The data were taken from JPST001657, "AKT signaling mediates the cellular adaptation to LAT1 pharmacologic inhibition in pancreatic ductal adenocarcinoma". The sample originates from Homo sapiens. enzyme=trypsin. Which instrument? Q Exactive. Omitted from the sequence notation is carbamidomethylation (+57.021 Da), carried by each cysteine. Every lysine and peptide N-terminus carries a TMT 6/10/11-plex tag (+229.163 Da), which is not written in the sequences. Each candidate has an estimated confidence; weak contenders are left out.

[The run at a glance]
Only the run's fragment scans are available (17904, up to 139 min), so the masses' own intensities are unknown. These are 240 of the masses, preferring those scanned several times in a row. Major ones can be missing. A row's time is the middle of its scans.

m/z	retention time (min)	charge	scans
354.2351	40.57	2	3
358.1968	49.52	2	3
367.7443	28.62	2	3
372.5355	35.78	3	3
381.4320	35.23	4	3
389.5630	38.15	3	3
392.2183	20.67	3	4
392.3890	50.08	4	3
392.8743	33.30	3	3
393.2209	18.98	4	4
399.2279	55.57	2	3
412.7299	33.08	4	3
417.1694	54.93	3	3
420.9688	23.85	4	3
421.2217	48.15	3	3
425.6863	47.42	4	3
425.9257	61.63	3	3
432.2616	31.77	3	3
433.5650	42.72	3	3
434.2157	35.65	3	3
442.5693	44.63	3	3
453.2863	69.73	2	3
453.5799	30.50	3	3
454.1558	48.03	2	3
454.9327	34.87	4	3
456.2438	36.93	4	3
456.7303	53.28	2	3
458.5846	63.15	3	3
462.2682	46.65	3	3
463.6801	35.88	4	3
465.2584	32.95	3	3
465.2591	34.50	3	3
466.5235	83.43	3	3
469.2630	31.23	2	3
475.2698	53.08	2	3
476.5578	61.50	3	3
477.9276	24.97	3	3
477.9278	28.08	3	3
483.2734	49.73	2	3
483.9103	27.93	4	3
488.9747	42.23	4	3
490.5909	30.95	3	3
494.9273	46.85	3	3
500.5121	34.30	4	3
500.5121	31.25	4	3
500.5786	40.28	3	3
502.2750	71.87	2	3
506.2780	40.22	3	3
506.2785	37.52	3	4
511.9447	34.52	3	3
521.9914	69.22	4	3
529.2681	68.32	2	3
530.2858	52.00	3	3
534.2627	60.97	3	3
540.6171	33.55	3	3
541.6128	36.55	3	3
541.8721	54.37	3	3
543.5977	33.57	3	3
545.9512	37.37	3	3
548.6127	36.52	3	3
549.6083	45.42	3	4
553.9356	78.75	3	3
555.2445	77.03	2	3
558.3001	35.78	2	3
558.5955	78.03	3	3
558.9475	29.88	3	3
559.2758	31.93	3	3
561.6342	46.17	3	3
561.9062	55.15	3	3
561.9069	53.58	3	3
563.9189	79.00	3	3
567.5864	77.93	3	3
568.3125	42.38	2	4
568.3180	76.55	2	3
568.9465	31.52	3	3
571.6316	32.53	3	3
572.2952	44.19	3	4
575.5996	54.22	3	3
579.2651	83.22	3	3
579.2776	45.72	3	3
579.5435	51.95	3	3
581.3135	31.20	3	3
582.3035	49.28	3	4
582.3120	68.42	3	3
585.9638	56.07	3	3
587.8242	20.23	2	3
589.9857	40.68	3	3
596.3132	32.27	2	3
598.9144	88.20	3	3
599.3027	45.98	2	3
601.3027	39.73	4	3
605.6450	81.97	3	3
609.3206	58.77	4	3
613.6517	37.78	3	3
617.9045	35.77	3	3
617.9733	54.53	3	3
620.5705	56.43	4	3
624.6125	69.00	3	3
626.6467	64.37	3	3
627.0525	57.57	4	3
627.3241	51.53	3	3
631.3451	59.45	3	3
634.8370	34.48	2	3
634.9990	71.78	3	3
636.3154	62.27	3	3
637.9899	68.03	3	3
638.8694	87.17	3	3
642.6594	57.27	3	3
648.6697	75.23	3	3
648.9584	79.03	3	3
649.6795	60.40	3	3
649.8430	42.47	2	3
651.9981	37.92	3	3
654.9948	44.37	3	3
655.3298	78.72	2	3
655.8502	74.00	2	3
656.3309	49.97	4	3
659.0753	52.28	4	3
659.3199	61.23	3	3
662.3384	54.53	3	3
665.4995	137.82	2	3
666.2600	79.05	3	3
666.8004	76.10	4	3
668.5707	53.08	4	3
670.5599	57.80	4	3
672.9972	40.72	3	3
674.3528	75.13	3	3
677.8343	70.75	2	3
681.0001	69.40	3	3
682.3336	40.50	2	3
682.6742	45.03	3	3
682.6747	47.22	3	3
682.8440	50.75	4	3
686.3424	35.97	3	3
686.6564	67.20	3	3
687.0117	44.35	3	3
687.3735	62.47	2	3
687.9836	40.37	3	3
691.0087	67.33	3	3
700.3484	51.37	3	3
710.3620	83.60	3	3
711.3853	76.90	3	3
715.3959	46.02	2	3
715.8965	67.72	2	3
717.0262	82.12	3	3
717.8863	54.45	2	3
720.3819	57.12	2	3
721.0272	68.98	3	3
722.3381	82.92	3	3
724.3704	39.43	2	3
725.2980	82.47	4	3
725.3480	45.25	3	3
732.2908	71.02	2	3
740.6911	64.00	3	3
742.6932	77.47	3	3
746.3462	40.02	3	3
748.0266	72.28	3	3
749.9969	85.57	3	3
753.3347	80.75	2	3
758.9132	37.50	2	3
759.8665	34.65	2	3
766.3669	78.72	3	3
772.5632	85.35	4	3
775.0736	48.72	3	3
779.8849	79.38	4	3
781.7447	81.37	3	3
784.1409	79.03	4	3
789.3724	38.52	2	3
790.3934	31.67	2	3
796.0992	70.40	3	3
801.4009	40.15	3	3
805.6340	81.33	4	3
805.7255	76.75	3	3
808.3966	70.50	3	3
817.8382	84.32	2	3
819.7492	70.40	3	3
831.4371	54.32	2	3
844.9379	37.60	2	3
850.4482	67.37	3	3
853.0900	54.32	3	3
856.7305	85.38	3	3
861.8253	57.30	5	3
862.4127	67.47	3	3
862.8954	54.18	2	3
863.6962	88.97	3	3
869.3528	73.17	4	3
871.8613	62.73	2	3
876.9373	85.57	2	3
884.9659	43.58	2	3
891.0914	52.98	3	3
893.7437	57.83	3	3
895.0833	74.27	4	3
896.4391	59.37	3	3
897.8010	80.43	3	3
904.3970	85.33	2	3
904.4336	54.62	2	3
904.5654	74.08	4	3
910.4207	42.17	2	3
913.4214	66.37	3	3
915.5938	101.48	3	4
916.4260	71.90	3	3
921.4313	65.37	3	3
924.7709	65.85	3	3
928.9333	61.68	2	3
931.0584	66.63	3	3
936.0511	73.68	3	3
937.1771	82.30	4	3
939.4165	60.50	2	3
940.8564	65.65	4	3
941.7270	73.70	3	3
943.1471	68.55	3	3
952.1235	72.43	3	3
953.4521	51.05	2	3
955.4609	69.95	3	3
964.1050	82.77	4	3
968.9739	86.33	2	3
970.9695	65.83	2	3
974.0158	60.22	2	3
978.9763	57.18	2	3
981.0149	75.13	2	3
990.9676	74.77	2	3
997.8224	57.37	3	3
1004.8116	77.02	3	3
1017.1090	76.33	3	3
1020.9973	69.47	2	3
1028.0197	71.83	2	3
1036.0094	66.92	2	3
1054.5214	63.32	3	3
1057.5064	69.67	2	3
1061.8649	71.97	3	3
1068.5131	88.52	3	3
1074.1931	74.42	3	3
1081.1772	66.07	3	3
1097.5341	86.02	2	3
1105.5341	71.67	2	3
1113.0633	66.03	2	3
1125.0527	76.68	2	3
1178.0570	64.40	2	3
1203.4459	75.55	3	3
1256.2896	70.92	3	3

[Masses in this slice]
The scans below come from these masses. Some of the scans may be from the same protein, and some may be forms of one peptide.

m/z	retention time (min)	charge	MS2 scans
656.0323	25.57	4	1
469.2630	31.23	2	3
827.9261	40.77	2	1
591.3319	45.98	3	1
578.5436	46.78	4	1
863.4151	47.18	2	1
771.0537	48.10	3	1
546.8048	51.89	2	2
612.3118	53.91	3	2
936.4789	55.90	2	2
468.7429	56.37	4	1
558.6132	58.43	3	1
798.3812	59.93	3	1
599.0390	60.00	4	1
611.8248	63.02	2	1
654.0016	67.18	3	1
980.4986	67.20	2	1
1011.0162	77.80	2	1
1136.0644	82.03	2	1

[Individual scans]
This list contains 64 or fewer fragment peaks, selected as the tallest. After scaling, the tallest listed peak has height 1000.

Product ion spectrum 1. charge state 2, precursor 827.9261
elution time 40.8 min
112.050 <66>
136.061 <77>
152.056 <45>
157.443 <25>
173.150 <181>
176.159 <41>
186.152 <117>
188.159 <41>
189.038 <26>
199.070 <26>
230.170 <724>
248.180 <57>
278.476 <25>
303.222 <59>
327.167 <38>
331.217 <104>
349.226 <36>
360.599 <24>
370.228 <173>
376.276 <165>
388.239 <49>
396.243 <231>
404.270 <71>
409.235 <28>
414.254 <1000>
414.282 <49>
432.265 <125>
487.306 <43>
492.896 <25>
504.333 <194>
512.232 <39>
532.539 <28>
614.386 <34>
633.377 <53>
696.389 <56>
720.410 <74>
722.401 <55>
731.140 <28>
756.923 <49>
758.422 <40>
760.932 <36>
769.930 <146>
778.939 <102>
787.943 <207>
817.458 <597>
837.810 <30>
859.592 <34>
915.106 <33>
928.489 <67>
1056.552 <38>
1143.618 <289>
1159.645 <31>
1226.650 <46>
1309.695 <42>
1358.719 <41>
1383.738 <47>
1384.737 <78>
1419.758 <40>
Best match: TT(+79.97)PTQPSEQK
Assignment confidence: 98%
Peak labels:
230.170 cleaved tag
303.222 a1
327.167 internal-PTQ
331.217 b1
376.276 y1
409.235 y5(2+)
414.254 b2-H3PO4
487.306 y2-NH3
504.333 y2
512.232 b2
633.377 y3
720.410 y4
778.939 prec-H3PO4(2+)
817.458 y5
928.489 y6-NH3
1143.618 y8
1226.650 y9-H3PO4

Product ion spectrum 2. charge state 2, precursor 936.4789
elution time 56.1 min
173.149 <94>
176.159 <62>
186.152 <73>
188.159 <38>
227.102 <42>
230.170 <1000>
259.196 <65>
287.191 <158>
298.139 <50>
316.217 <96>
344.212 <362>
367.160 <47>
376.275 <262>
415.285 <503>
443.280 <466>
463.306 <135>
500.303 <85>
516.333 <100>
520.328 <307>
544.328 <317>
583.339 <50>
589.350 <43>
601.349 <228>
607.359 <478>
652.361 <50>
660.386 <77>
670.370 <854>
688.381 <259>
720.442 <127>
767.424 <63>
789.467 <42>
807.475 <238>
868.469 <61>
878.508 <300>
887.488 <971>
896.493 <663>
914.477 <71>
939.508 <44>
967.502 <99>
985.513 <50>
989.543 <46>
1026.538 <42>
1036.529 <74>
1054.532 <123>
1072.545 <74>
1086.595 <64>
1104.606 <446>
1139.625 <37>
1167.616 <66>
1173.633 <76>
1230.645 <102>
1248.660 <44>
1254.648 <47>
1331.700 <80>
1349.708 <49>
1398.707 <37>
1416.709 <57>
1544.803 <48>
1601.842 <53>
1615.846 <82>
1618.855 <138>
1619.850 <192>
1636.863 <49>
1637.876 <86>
Best match: GGVTGS(+79.97)PEASISGSK
Assignment confidence: 90%
Competing matches: GGVTGSPEAS(+79.97)ISGSK (prob. 10%)
Localization is not certain.
Peak labels (first sequence):
227.102 internal-PE
230.170 cleaved tag
259.196 a1
287.191 b1
298.139 internal-PEA
316.217 a2
344.212 b2
376.275 y1
415.285 a3
443.280 b3
463.306 y2
516.333 a4
520.328 y3
544.328 b4
583.339 b5-H2O
589.350 y4-H2O
601.349 b5
607.359 y4
670.370 b6-H3PO4
720.442 y5
767.424 b7-H3PO4
789.467 y6-H2O
807.475 y6
878.508 y7
887.488 prec-H3PO4(2+)
967.502 b9-H3PO4
989.543 y8-H2O
1054.532 b10-H3PO4
1086.595 y9-H2O
1104.606 y9
1167.616 b11-H3PO4
1173.633 y10-H3PO4
1230.645 y11-H3PO4
1254.648 b12-H3PO4
1331.700 y12-H3PO4
1398.707 b14-H3PO4

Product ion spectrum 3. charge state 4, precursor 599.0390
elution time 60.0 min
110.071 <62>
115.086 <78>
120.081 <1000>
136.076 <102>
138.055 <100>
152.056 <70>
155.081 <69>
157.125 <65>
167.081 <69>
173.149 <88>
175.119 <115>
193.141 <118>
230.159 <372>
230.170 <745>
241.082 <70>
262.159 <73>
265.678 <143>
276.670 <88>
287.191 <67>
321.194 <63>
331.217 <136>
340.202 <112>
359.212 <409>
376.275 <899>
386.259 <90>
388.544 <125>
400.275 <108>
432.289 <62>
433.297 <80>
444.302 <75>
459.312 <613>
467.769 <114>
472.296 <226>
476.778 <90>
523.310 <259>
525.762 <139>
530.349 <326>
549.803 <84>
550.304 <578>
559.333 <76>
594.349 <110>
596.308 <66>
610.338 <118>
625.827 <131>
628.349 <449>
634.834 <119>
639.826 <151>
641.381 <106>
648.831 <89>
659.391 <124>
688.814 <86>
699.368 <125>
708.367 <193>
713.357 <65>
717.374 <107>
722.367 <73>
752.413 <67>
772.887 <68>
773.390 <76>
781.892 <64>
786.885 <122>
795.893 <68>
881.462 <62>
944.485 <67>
Best match: EISS(+79.97)PARPCSFEEAM(+15.99)K
Assignment confidence: 95%
Peak labels:
120.081 F immonium
230.159 y2-CH4SO(2+)
230.170 cleaved tag
262.159 y2(2+)
331.217 a1
359.212 b1
376.275 y1
444.302 a2
459.312 y2-CH4SO
472.296 b2
476.778 b7-H3PO4(2+)
523.310 y2
525.762 b7(2+)
530.349 y3-CH4SO
559.333 b3
594.349 y3
628.349 b4-H3PO4
648.831 b10-H3PO4(2+)
659.391 y4-CH4SO
688.814 b10-H2O(2+)
722.367 b11-H3PO4(2+)
786.885 b12-H3PO4(2+)

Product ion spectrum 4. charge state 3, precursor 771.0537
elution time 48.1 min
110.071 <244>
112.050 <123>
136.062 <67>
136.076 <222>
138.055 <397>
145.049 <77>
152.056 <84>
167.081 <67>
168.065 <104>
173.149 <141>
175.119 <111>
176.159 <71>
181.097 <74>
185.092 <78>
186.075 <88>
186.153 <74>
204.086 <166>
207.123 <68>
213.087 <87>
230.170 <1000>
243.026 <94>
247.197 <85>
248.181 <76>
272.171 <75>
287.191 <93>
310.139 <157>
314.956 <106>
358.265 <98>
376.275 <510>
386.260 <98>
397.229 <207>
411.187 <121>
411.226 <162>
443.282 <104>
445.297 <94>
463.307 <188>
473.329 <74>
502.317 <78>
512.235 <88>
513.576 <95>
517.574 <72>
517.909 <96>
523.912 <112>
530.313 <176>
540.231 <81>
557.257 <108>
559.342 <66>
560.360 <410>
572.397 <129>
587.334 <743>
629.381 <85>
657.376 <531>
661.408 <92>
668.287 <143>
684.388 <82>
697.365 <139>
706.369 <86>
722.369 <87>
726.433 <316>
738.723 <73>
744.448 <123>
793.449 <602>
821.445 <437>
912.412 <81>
Best match: GVGSGPHPPDTQQPS(+79.97)PSK
Assignment confidence: 75%
Competing matches: GVGSGPHPPDT(+79.97)QQPSPSK (prob. 25%)
Localization is not certain.
Peak labels (first sequence):
110.071 H immonium
230.170 cleaved tag
272.171 y3-NH3(2+)
287.191 b1
310.139 internal-PPD
358.265 a2
376.275 y1
386.260 b2
411.187 internal-PPDT
411.226 b7(2+)
443.282 b3
445.297 y2-H2O
463.307 y2
502.317 a4
530.313 b4
559.342 a5
560.360 y3
587.334 b5
629.381 y4-H3PO4
684.388 b6
726.433 y5-H3PO4
793.449 a7
821.445 b7

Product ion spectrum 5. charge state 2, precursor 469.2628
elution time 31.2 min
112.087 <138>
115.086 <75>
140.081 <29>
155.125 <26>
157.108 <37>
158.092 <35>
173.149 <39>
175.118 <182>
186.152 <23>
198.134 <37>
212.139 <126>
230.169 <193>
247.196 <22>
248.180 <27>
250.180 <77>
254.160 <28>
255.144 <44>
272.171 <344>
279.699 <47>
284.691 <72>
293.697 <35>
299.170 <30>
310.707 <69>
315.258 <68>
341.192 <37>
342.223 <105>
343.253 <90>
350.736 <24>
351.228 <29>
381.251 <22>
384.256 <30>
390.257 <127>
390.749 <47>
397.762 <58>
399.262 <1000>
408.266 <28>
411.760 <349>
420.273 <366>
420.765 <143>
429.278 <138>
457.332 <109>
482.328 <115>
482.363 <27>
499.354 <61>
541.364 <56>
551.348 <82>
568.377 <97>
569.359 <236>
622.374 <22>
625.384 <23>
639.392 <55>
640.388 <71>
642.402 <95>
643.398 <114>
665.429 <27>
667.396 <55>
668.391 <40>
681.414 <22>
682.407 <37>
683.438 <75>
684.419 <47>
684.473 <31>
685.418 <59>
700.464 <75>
Best match: unassigned

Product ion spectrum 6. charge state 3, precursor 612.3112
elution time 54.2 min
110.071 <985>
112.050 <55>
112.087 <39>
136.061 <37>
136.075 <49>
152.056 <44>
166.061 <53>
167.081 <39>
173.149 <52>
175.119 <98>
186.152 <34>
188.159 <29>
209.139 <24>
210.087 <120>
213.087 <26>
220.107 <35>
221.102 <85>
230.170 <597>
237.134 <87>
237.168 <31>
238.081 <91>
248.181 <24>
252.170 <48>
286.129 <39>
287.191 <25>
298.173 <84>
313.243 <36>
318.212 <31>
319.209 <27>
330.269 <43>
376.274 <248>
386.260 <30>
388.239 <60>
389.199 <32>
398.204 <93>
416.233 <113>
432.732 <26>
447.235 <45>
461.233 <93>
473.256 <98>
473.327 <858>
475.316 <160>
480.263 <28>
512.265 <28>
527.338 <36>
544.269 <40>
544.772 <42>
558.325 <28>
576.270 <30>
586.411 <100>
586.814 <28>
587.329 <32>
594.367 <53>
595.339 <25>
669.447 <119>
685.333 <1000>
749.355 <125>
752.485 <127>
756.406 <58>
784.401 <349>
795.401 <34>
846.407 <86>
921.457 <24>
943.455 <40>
Best match: GEGPDVHM(+15.99)T(+79.97)LPK
Assignment confidence: 99%
Peak labels:
110.071 H immonium
209.139 internal-VH-CO
213.087 internal-PD
230.170 cleaved tag
237.134 internal-VH
237.168 y2(2+)
287.191 b1
376.274 y1
388.239 a2
416.233 b2
461.233 b7(2+)
473.256 b3
473.327 y2
576.270 b9-H3PO4(2+)
586.411 y3
669.447 y4-H3PO4
685.333 b5
756.406 a6
784.401 b6
921.457 b7

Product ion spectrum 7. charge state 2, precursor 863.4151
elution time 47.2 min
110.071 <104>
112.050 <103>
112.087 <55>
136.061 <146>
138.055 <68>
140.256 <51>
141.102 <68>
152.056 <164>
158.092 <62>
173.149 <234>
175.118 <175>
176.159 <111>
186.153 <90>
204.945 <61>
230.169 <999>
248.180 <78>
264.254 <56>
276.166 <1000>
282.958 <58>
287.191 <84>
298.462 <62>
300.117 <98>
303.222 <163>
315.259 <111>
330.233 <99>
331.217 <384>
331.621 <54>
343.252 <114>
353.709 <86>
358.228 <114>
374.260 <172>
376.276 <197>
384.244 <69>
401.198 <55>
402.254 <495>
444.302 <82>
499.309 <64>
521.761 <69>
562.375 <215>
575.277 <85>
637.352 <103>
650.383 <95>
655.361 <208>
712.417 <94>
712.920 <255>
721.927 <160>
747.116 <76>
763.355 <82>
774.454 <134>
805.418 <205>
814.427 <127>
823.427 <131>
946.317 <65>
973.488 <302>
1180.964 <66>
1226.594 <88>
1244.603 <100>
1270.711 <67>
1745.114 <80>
Best match: TAPSS(+79.97)PLTSPSDTR
Assignment confidence: 90%
Competing matches: TAPS(+79.97)SPLTSPSDTR (prob. 5%)
Localization is not certain.
Peak labels (first sequence):
112.087 R-NH3 immonium
158.092 y1-NH3
175.118 y1
230.169 cleaved tag
276.166 y2
300.117 internal-PSD
303.222 a1
331.217 b1
374.260 a2
384.244 b2-H2O
402.254 b2
499.309 b3
521.761 y10-H3PO4(2+)
575.277 y5
655.361 b5-H3PO4
763.355 y7
814.427 prec-H3PO4(2+)
973.488 y9
1226.594 y12-H3PO4

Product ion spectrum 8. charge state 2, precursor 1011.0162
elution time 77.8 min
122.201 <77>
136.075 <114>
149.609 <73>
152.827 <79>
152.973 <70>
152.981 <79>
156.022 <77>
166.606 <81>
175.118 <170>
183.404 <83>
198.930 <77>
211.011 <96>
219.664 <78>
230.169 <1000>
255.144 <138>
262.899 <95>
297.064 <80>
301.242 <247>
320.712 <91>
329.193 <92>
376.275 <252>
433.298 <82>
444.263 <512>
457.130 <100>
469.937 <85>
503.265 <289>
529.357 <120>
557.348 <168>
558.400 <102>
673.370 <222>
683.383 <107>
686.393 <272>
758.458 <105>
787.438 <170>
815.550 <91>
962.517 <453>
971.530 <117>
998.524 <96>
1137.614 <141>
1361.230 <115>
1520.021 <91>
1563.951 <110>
Best match: VDIETPNLEGT(+79.97)LTGPR
Assignment confidence: 55%
Competing matches: VDIETPNLEGTLT(+79.97)GPR (prob. 45%)
Localization is not certain.
Peak labels (first sequence):
175.118 y1
230.169 cleaved tag
255.144 y2-NH3
301.242 a1
329.193 y3
444.263 b2
529.357 a3
557.348 b3
683.383 y7-H3PO4
686.393 b4
787.438 b5
998.524 b7

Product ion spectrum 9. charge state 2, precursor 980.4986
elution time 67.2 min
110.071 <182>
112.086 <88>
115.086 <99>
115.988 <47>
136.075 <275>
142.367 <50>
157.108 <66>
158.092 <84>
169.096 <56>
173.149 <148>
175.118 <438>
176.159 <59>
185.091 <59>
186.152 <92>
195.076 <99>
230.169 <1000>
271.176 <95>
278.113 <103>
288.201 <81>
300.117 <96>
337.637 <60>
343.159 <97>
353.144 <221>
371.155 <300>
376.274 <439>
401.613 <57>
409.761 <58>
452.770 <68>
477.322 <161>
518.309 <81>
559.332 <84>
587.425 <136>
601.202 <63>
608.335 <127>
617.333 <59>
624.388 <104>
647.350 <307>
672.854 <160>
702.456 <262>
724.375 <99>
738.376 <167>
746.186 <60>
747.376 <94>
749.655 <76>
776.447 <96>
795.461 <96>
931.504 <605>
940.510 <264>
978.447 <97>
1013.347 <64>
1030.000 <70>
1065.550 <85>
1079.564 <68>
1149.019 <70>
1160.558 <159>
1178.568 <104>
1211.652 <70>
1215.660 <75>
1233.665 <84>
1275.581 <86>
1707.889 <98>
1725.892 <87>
Best match: KDS(+79.97)ISEDEMVLR
Assignment confidence: 90%
Competing matches: KDSIS(+79.97)EDEMVLR (prob. 10%)
Localization is not certain.
Peak labels (first sequence):
112.086 R-NH3 immonium
157.108 y1-H2O
158.092 y1-NH3
175.118 y1
230.169 cleaved tag
271.176 y2-NH3
288.201 y2
518.309 y4
587.425 b1
608.335 b7-H3PO4(2+)
647.350 y5
672.854 b8-H3PO4(2+)
702.456 b2
738.376 b9-H3PO4(2+)
931.504 prec-H3PO4(2+)
978.447 y8
1160.558 y10-H3PO4
1215.660 b7-H3PO4
1275.581 y11-H3PO4

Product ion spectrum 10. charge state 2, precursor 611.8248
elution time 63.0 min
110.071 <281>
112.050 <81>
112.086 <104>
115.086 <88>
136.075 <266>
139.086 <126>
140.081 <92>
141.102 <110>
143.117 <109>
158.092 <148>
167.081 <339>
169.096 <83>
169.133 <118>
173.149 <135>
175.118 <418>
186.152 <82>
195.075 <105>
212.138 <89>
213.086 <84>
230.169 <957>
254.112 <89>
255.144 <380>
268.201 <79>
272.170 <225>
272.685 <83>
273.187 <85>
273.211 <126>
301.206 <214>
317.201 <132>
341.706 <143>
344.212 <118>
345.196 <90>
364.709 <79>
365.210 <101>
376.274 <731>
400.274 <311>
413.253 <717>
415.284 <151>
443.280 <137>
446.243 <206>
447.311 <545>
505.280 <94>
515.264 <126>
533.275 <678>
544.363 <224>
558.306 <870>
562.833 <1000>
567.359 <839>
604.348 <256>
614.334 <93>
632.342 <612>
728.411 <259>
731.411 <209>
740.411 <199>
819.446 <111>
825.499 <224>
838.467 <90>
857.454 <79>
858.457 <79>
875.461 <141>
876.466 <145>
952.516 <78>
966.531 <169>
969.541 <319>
Best match: GGVDVT(+79.97)LPR
Assignment confidence: 99%
Peak labels:
112.086 R-NH3 immonium
158.092 y1-NH3
175.118 y1
230.169 cleaved tag
255.144 y2-NH3
272.170 y2
344.212 b2
415.284 a3
443.280 b3
558.306 b4
562.833 prec-H3PO4(2+)
567.359 y5-H3PO4
740.411 b6-H3PO4
838.467 y8-H3PO4

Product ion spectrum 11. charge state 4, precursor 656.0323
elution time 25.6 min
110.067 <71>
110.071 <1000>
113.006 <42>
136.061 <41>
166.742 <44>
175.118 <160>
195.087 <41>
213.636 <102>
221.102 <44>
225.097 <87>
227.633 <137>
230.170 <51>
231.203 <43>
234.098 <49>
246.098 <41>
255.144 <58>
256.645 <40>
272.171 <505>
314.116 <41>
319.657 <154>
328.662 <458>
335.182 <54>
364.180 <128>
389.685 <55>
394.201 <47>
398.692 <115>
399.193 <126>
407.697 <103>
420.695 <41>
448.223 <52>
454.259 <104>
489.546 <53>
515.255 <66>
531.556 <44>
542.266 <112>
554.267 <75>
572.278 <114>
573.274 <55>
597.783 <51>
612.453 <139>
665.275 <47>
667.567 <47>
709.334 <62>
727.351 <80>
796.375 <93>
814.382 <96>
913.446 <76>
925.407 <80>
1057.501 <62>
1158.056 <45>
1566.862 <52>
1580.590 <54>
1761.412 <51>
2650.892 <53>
Best match: SHSDASVGSHSSTESEHGSSS(+79.97)PR
Assignment confidence: 85%
Competing matches: SHSDASVGSHSSTESEHGS(+79.97)SSPR (prob. 5%); SHSDASVGSHSSTESEHGSS(+79.97)SPR (prob. 5%)
Localization is not certain.
Peak labels (first sequence):
110.071 H immonium
175.118 y1
195.087 internal-HG
225.097 internal-HS
227.633 b2(2+)
230.170 cleaved tag
255.144 y2-NH3
272.171 y2
319.657 b4-H2O(2+)
328.662 b4(2+)
364.180 b5(2+)
398.692 b6-H2O(2+)
407.697 b6(2+)
448.223 b7-H2O(2+)
454.259 b2
515.255 y5-H3PO4
572.278 y6-H3PO4
597.783 b10(2+)
665.275 y13-H3PO4(2+)
709.334 b5-H2O
727.351 b5
796.375 b6-H2O
814.382 b6
913.446 b7
925.407 y9-H3PO4
1057.501 b9

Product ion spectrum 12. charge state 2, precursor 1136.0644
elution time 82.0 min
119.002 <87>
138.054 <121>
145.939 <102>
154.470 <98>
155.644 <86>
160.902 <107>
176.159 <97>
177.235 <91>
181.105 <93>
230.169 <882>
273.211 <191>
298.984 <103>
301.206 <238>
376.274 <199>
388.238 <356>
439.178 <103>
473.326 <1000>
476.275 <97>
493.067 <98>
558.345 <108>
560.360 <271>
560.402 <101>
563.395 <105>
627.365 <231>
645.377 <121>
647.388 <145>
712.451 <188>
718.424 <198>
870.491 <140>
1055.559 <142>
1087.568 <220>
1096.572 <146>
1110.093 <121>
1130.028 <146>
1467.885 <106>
Best match: ASLGS(+79.97)LEGEAEAEASSPK
Assignment confidence: 99%
Peak labels:
230.169 cleaved tag
273.211 a1
301.206 b1
376.274 y1
388.238 b2
473.326 y2
558.345 b4
560.360 y3
627.365 b5-H3PO4
647.388 y4
718.424 y5
1055.559 b9-H3PO4

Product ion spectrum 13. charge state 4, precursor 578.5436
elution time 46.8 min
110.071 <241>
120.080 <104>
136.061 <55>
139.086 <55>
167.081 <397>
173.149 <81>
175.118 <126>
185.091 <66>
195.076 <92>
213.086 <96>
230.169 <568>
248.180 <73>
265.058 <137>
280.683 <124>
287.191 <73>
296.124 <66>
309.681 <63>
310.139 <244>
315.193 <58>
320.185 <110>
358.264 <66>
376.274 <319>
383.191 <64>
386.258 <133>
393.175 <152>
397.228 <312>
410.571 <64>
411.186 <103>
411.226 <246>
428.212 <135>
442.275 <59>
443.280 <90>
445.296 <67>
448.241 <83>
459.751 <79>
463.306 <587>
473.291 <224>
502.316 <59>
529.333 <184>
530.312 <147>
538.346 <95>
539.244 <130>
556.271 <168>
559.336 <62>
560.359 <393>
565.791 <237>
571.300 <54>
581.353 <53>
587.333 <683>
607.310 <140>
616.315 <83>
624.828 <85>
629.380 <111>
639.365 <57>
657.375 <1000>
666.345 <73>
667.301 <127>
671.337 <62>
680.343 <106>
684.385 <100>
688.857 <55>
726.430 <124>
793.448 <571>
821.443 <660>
Best match: GVGSGPHPPDTQQPS(+79.97)PSK
Assignment confidence: 99%
Peak labels:
110.071 H immonium
167.081 internal-PS-H2O
185.091 internal-PS
213.086 internal-PD
230.169 cleaved tag
265.058 internal-PS(+79.97)
280.683 y3(2+)
287.191 b1
310.139 internal-PPD
315.193 y4-H3PO4(2+)
358.264 a2
376.274 y1
386.258 b2
411.186 internal-PPDT
411.226 b7(2+)
443.280 b3
445.296 y2-H2O
459.751 b8(2+)
463.306 y2
502.316 a4
530.312 b4
539.244 internal-PPDTQ
559.336 a5
560.359 y3
565.791 b10(2+)
587.333 b5
607.310 b11-H2O(2+)
616.315 b11(2+)
629.380 y4-H3PO4
667.301 internal-PPDTQQ
671.337 b12-H2O(2+)
680.343 b12(2+)
684.385 b6
726.430 y5-H3PO4
793.448 a7
821.443 b7

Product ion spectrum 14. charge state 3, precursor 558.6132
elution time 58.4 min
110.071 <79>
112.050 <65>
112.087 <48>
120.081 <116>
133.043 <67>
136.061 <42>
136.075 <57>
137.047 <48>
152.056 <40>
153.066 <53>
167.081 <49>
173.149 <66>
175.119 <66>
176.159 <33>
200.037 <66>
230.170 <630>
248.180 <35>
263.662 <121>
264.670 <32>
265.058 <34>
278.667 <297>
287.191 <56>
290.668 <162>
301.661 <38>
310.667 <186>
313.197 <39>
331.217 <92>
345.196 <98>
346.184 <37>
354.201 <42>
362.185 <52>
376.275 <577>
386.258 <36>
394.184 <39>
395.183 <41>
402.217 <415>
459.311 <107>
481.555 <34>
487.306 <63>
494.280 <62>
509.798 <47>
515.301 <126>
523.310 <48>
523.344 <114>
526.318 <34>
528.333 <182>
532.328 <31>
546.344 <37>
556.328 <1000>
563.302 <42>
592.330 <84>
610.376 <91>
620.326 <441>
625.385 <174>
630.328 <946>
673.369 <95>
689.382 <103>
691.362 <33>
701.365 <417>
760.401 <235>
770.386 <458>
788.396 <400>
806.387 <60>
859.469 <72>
Best match: GDLDASVPS(+79.97)M(+15.99)K
Assignment confidence: 99%
Peak labels:
230.170 cleaved tag
265.058 internal-PS(+79.97)
287.191 b1
345.196 y4-H3PO4(2+)
362.185 y4-CH4SO(2+)
376.275 y1
394.184 y4(2+)
402.217 b2
459.311 y2-CH4SO
487.306 a3
515.301 b3
523.310 y2
592.330 y3-H3PO4
630.328 b4
673.369 a5
689.382 y4-H3PO4
701.365 b5
760.401 a6
770.386 b6-H2O
788.396 b6

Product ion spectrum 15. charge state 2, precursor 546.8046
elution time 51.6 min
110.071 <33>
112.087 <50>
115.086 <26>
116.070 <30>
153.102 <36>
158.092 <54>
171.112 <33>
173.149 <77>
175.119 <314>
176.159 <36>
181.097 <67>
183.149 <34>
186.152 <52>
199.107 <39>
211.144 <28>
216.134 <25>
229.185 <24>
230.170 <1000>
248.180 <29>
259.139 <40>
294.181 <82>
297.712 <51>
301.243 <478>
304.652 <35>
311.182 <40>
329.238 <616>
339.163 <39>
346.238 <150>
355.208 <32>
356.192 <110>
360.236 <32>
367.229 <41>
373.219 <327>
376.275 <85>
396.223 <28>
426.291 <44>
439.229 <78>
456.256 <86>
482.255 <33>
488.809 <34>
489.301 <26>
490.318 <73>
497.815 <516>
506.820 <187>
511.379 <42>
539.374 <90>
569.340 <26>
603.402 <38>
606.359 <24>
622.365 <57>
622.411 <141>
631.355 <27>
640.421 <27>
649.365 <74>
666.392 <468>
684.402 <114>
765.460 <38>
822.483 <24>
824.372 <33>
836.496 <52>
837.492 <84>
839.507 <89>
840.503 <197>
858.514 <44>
Best match: VPLT(+79.97)PTR
Assignment confidence: 99%
Peak labels:
112.087 R-NH3 immonium
158.092 y1-NH3
171.112 internal-PT-CO
175.119 y1
181.097 internal-PT-H2O
183.149 internal-PL-CO
199.107 internal-PT
211.144 internal-PL
230.170 cleaved tag
259.139 y2-NH3
301.243 a1
329.238 b1
355.208 y3-H2O
356.192 y3-NH3
373.219 y3
426.291 b2
456.256 y4-H3PO4
497.815 prec-H3PO4(2+)
511.379 a3
539.374 b3
569.340 y5-H3PO4
622.411 b4-H3PO4
666.392 y6-H3PO4

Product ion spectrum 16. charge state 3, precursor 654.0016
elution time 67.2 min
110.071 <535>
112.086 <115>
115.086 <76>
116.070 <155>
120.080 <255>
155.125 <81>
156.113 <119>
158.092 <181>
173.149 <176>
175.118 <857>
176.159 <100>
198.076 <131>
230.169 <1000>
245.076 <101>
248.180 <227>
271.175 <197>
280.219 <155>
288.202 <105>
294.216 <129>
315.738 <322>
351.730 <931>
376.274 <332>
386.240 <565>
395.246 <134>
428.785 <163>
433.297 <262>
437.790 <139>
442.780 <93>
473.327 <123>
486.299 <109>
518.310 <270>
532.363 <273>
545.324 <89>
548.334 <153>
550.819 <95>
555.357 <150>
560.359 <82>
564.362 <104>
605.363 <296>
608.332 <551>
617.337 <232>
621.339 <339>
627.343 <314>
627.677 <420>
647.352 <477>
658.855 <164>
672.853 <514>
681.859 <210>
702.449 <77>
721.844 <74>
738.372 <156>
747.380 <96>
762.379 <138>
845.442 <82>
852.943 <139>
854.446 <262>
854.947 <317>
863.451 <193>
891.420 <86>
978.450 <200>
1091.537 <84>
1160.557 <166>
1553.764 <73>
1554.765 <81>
The same neutral mass as scan 9, at another charge and at about the same time. The peaks in common include scan 9's b2, y1, y2, y4, y5 and y8.
Best match: KDS(+79.97)ISEDEMVLR
Assignment confidence: 99%
Peak labels:
112.086 R-NH3 immonium
158.092 y1-NH3
175.118 y1
230.169 cleaved tag
245.076 internal-ED
271.175 y2-NH3
288.202 y2
294.216 b1(2+)
351.730 b2(2+)
386.240 b3-H3PO4(2+)
442.780 b4-H3PO4(2+)
486.299 b5-H3PO4(2+)
518.310 y4
550.819 b6-H3PO4(2+)
608.332 b7-H3PO4(2+)
621.339 prec-H3PO4(3+)
647.352 y5
672.853 b8-H3PO4(2+)
702.449 b2
721.844 b8(2+)
738.372 b9-H3PO4(2+)
762.379 y6
891.420 y7
978.450 y8
1091.537 y9
1160.557 y10-H3PO4

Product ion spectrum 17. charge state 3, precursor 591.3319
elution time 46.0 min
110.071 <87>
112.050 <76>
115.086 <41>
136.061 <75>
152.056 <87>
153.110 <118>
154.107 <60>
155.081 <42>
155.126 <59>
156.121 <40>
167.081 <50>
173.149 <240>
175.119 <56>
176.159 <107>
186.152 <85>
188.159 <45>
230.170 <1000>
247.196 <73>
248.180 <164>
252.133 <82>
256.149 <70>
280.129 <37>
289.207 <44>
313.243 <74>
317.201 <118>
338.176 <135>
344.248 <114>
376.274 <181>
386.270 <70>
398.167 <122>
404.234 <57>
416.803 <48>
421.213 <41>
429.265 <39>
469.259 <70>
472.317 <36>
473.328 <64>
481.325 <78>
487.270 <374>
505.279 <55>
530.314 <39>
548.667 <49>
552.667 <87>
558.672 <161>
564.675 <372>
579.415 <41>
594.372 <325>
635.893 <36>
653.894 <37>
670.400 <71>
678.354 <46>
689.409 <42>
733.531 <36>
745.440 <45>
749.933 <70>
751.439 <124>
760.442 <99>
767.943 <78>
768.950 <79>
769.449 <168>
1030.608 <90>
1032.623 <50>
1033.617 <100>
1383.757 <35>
Best match: SST(+79.97)PEEVKK
Assignment confidence: 99%
Peak labels:
230.170 cleaved tag
289.207 a1
317.201 b1
376.274 y1
404.234 b2
416.803 y3(2+)
472.317 y4-H2O(2+)
481.325 y4(2+)
487.270 b3-H3PO4
558.672 prec-H3PO4(3+)
594.372 y6(2+)
635.893 y7-H3PO4(2+)
733.531 y2

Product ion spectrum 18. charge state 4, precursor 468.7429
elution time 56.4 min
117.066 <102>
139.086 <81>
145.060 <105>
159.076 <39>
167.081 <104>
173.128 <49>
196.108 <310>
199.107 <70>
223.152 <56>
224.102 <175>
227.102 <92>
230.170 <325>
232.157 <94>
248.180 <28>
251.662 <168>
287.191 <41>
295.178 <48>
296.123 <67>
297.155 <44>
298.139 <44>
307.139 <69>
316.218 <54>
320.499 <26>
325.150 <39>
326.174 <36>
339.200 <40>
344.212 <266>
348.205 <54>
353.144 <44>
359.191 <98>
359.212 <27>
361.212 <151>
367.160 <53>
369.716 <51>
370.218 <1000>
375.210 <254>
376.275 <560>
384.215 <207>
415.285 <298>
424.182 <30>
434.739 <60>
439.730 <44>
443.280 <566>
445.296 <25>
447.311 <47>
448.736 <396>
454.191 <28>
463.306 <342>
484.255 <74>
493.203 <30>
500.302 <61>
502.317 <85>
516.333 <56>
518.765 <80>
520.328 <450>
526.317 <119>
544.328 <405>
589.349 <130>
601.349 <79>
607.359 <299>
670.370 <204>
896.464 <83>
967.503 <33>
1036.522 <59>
The same neutral mass as scan 2, in a different charge state and at about the same time. Shared peaks include scan 2's b2, b3, b4, b5, y1, y2, y3 and y4.
Best match: GGVTGS(+79.97)PEASISGSK
Assignment confidence: 99%
Peak labels:
117.066 internal-SG-CO
145.060 internal-SG
159.076 internal-TG
199.107 internal-PE-CO
223.152 y2-H2O(2+)
227.102 internal-PE
230.170 cleaved tag
232.157 y2(2+)
251.662 y3-H2O(2+)
287.191 b1
295.178 y4-H2O(2+)
298.139 internal-PEA
316.218 a2
344.212 b2
359.191 internal-ASIS
376.275 y1
415.285 a3
443.280 b3
445.296 y2-H2O
463.306 y2
502.317 y3-H2O
516.333 a4
520.328 y3
526.317 b4-H2O
544.328 b4
589.349 y4-H2O
601.349 b5
607.359 y4
670.370 b6-H3PO4
896.464 b8-H3PO4
967.503 b9-H3PO4

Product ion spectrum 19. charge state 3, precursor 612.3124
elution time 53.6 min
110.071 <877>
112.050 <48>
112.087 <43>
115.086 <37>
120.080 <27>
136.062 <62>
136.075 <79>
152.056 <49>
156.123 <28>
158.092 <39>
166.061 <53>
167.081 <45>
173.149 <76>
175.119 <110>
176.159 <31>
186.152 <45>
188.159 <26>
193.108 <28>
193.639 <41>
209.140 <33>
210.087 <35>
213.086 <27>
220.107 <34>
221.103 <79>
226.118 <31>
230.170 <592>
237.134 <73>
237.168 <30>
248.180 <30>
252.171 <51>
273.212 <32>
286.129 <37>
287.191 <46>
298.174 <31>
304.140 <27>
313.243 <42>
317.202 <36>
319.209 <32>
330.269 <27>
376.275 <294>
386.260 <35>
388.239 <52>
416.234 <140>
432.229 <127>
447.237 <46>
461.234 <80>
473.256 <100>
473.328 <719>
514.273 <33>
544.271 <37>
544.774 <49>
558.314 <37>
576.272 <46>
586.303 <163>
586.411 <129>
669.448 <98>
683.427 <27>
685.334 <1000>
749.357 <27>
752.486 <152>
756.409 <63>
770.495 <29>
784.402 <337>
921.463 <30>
The same precursor as scan 6. Recurring here: scan 6's b5, b6, b7, b7(2+), y1, y2, y2(2+) and y3.
Best match: GEGPDVHM(+15.99)T(+79.97)LPK
Assignment confidence: 99%
Peak labels:
110.071 H immonium
209.140 internal-VH-CO
213.086 internal-PD
230.170 cleaved tag
237.134 internal-VH
237.168 y2(2+)
287.191 b1
376.275 y1
388.239 a2
416.234 b2
461.234 b7(2+)
473.256 b3
473.328 y2
576.272 b9-H3PO4(2+)
586.411 y3
669.448 y4-H3PO4
685.334 b5
756.409 a6
784.402 b6
921.463 b7

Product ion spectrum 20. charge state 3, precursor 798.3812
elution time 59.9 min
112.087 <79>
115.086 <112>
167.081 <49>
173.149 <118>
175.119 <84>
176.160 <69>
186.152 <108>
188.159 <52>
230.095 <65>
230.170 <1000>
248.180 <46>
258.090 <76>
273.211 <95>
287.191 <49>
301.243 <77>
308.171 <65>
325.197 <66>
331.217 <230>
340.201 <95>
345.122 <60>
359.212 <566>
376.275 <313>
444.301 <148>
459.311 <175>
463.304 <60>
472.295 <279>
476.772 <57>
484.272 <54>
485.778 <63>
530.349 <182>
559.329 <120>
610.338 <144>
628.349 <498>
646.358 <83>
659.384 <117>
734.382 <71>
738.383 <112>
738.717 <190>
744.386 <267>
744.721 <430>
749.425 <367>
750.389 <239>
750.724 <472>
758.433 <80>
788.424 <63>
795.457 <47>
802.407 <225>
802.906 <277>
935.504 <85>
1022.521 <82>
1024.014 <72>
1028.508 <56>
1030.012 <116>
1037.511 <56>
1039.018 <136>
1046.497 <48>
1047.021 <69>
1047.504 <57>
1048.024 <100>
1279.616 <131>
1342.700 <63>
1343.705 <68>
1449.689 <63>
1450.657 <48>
Best match: EISSPARPCS(+79.97)FEEAM(+15.99)K
Assignment confidence: 50%
Competing matches: EISS(+79.97)PARPCSFEEAM(+15.99)K (prob. 40%)
Localization is not certain.
Peak labels (first sequence):
112.087 R-NH3 immonium
230.170 cleaved tag
325.197 internal-PAR
331.217 a1
359.212 b1
376.275 y1
444.301 a2
459.311 y2-CH4SO
472.295 b2
476.772 b7-H2O(2+)
485.778 b7(2+)
530.349 y3-CH4SO
559.329 b3
628.349 b4-H2O
646.358 b4
935.504 y6-CH4SO

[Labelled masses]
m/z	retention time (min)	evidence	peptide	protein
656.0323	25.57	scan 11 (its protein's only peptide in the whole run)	SHSDASVGSHSSTESEHGSSS(+79.97)PR (site uncertain)	DNMBP (rests on one peptide)
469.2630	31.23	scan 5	not assigned	-
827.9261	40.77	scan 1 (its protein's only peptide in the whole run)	TT(+79.97)PTQPSEQK	SCAF4 (rests on one peptide)
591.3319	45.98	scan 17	SST(+79.97)PEEVKK	CFL1
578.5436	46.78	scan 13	GVGSGPHPPDTQQPS(+79.97)PSK	TNS3
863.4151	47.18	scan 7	TAPSS(+79.97)PLTSPSDTR (site uncertain)	TEX2
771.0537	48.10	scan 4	GVGSGPHPPDTQQPS(+79.97)PSK (site uncertain)	TNS3
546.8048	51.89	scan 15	VPLT(+79.97)PTR	TNS3
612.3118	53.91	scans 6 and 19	GEGPDVHM(+15.99)T(+79.97)LPK	AHNAK
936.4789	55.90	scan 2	GGVTGS(+79.97)PEASISGSK (site uncertain)	AHNAK
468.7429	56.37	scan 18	GGVTGS(+79.97)PEASISGSK	AHNAK
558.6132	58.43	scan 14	GDLDASVPS(+79.97)M(+15.99)K	AHNAK
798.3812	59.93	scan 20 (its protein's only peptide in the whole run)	EISSPARPCS(+79.97)FEEAM(+15.99)K (site uncertain)	NFAT5 (rests on one peptide)
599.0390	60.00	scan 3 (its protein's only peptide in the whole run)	EISS(+79.97)PARPCSFEEAM(+15.99)K	NFAT5 (rests on one peptide)
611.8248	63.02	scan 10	GGVDVT(+79.97)LPR	AHNAK
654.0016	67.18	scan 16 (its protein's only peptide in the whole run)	KDS(+79.97)ISEDEMVLR	WDTC1 (rests on one peptide)
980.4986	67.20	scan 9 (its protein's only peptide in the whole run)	KDS(+79.97)ISEDEMVLR (site uncertain)	WDTC1 (rests on one peptide)
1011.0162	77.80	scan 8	VDIETPNLEGT(+79.97)LTGPR (site uncertain)	AHNAK
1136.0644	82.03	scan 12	ASLGS(+79.97)LEGEAEAEASSPK	AHNAK

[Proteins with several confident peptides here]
- Scans 2, 6, 8, 10, 12, 14, 18 and 19: 6 peptides of Neuroblast differentiation-associated protein AHNAK (AHNAK, Q09666). These scans cover residues 541-556, 585-593, 643-654, 5313-5323, 5726-5740 and 5748-5765 of its 5890 residues.
- Scans 4, 13 and 15: 2 peptides of Tensin-3 (TNS3, Q68CZ2). These scans cover residues 629-635 and 646-663 of its 1445 residues.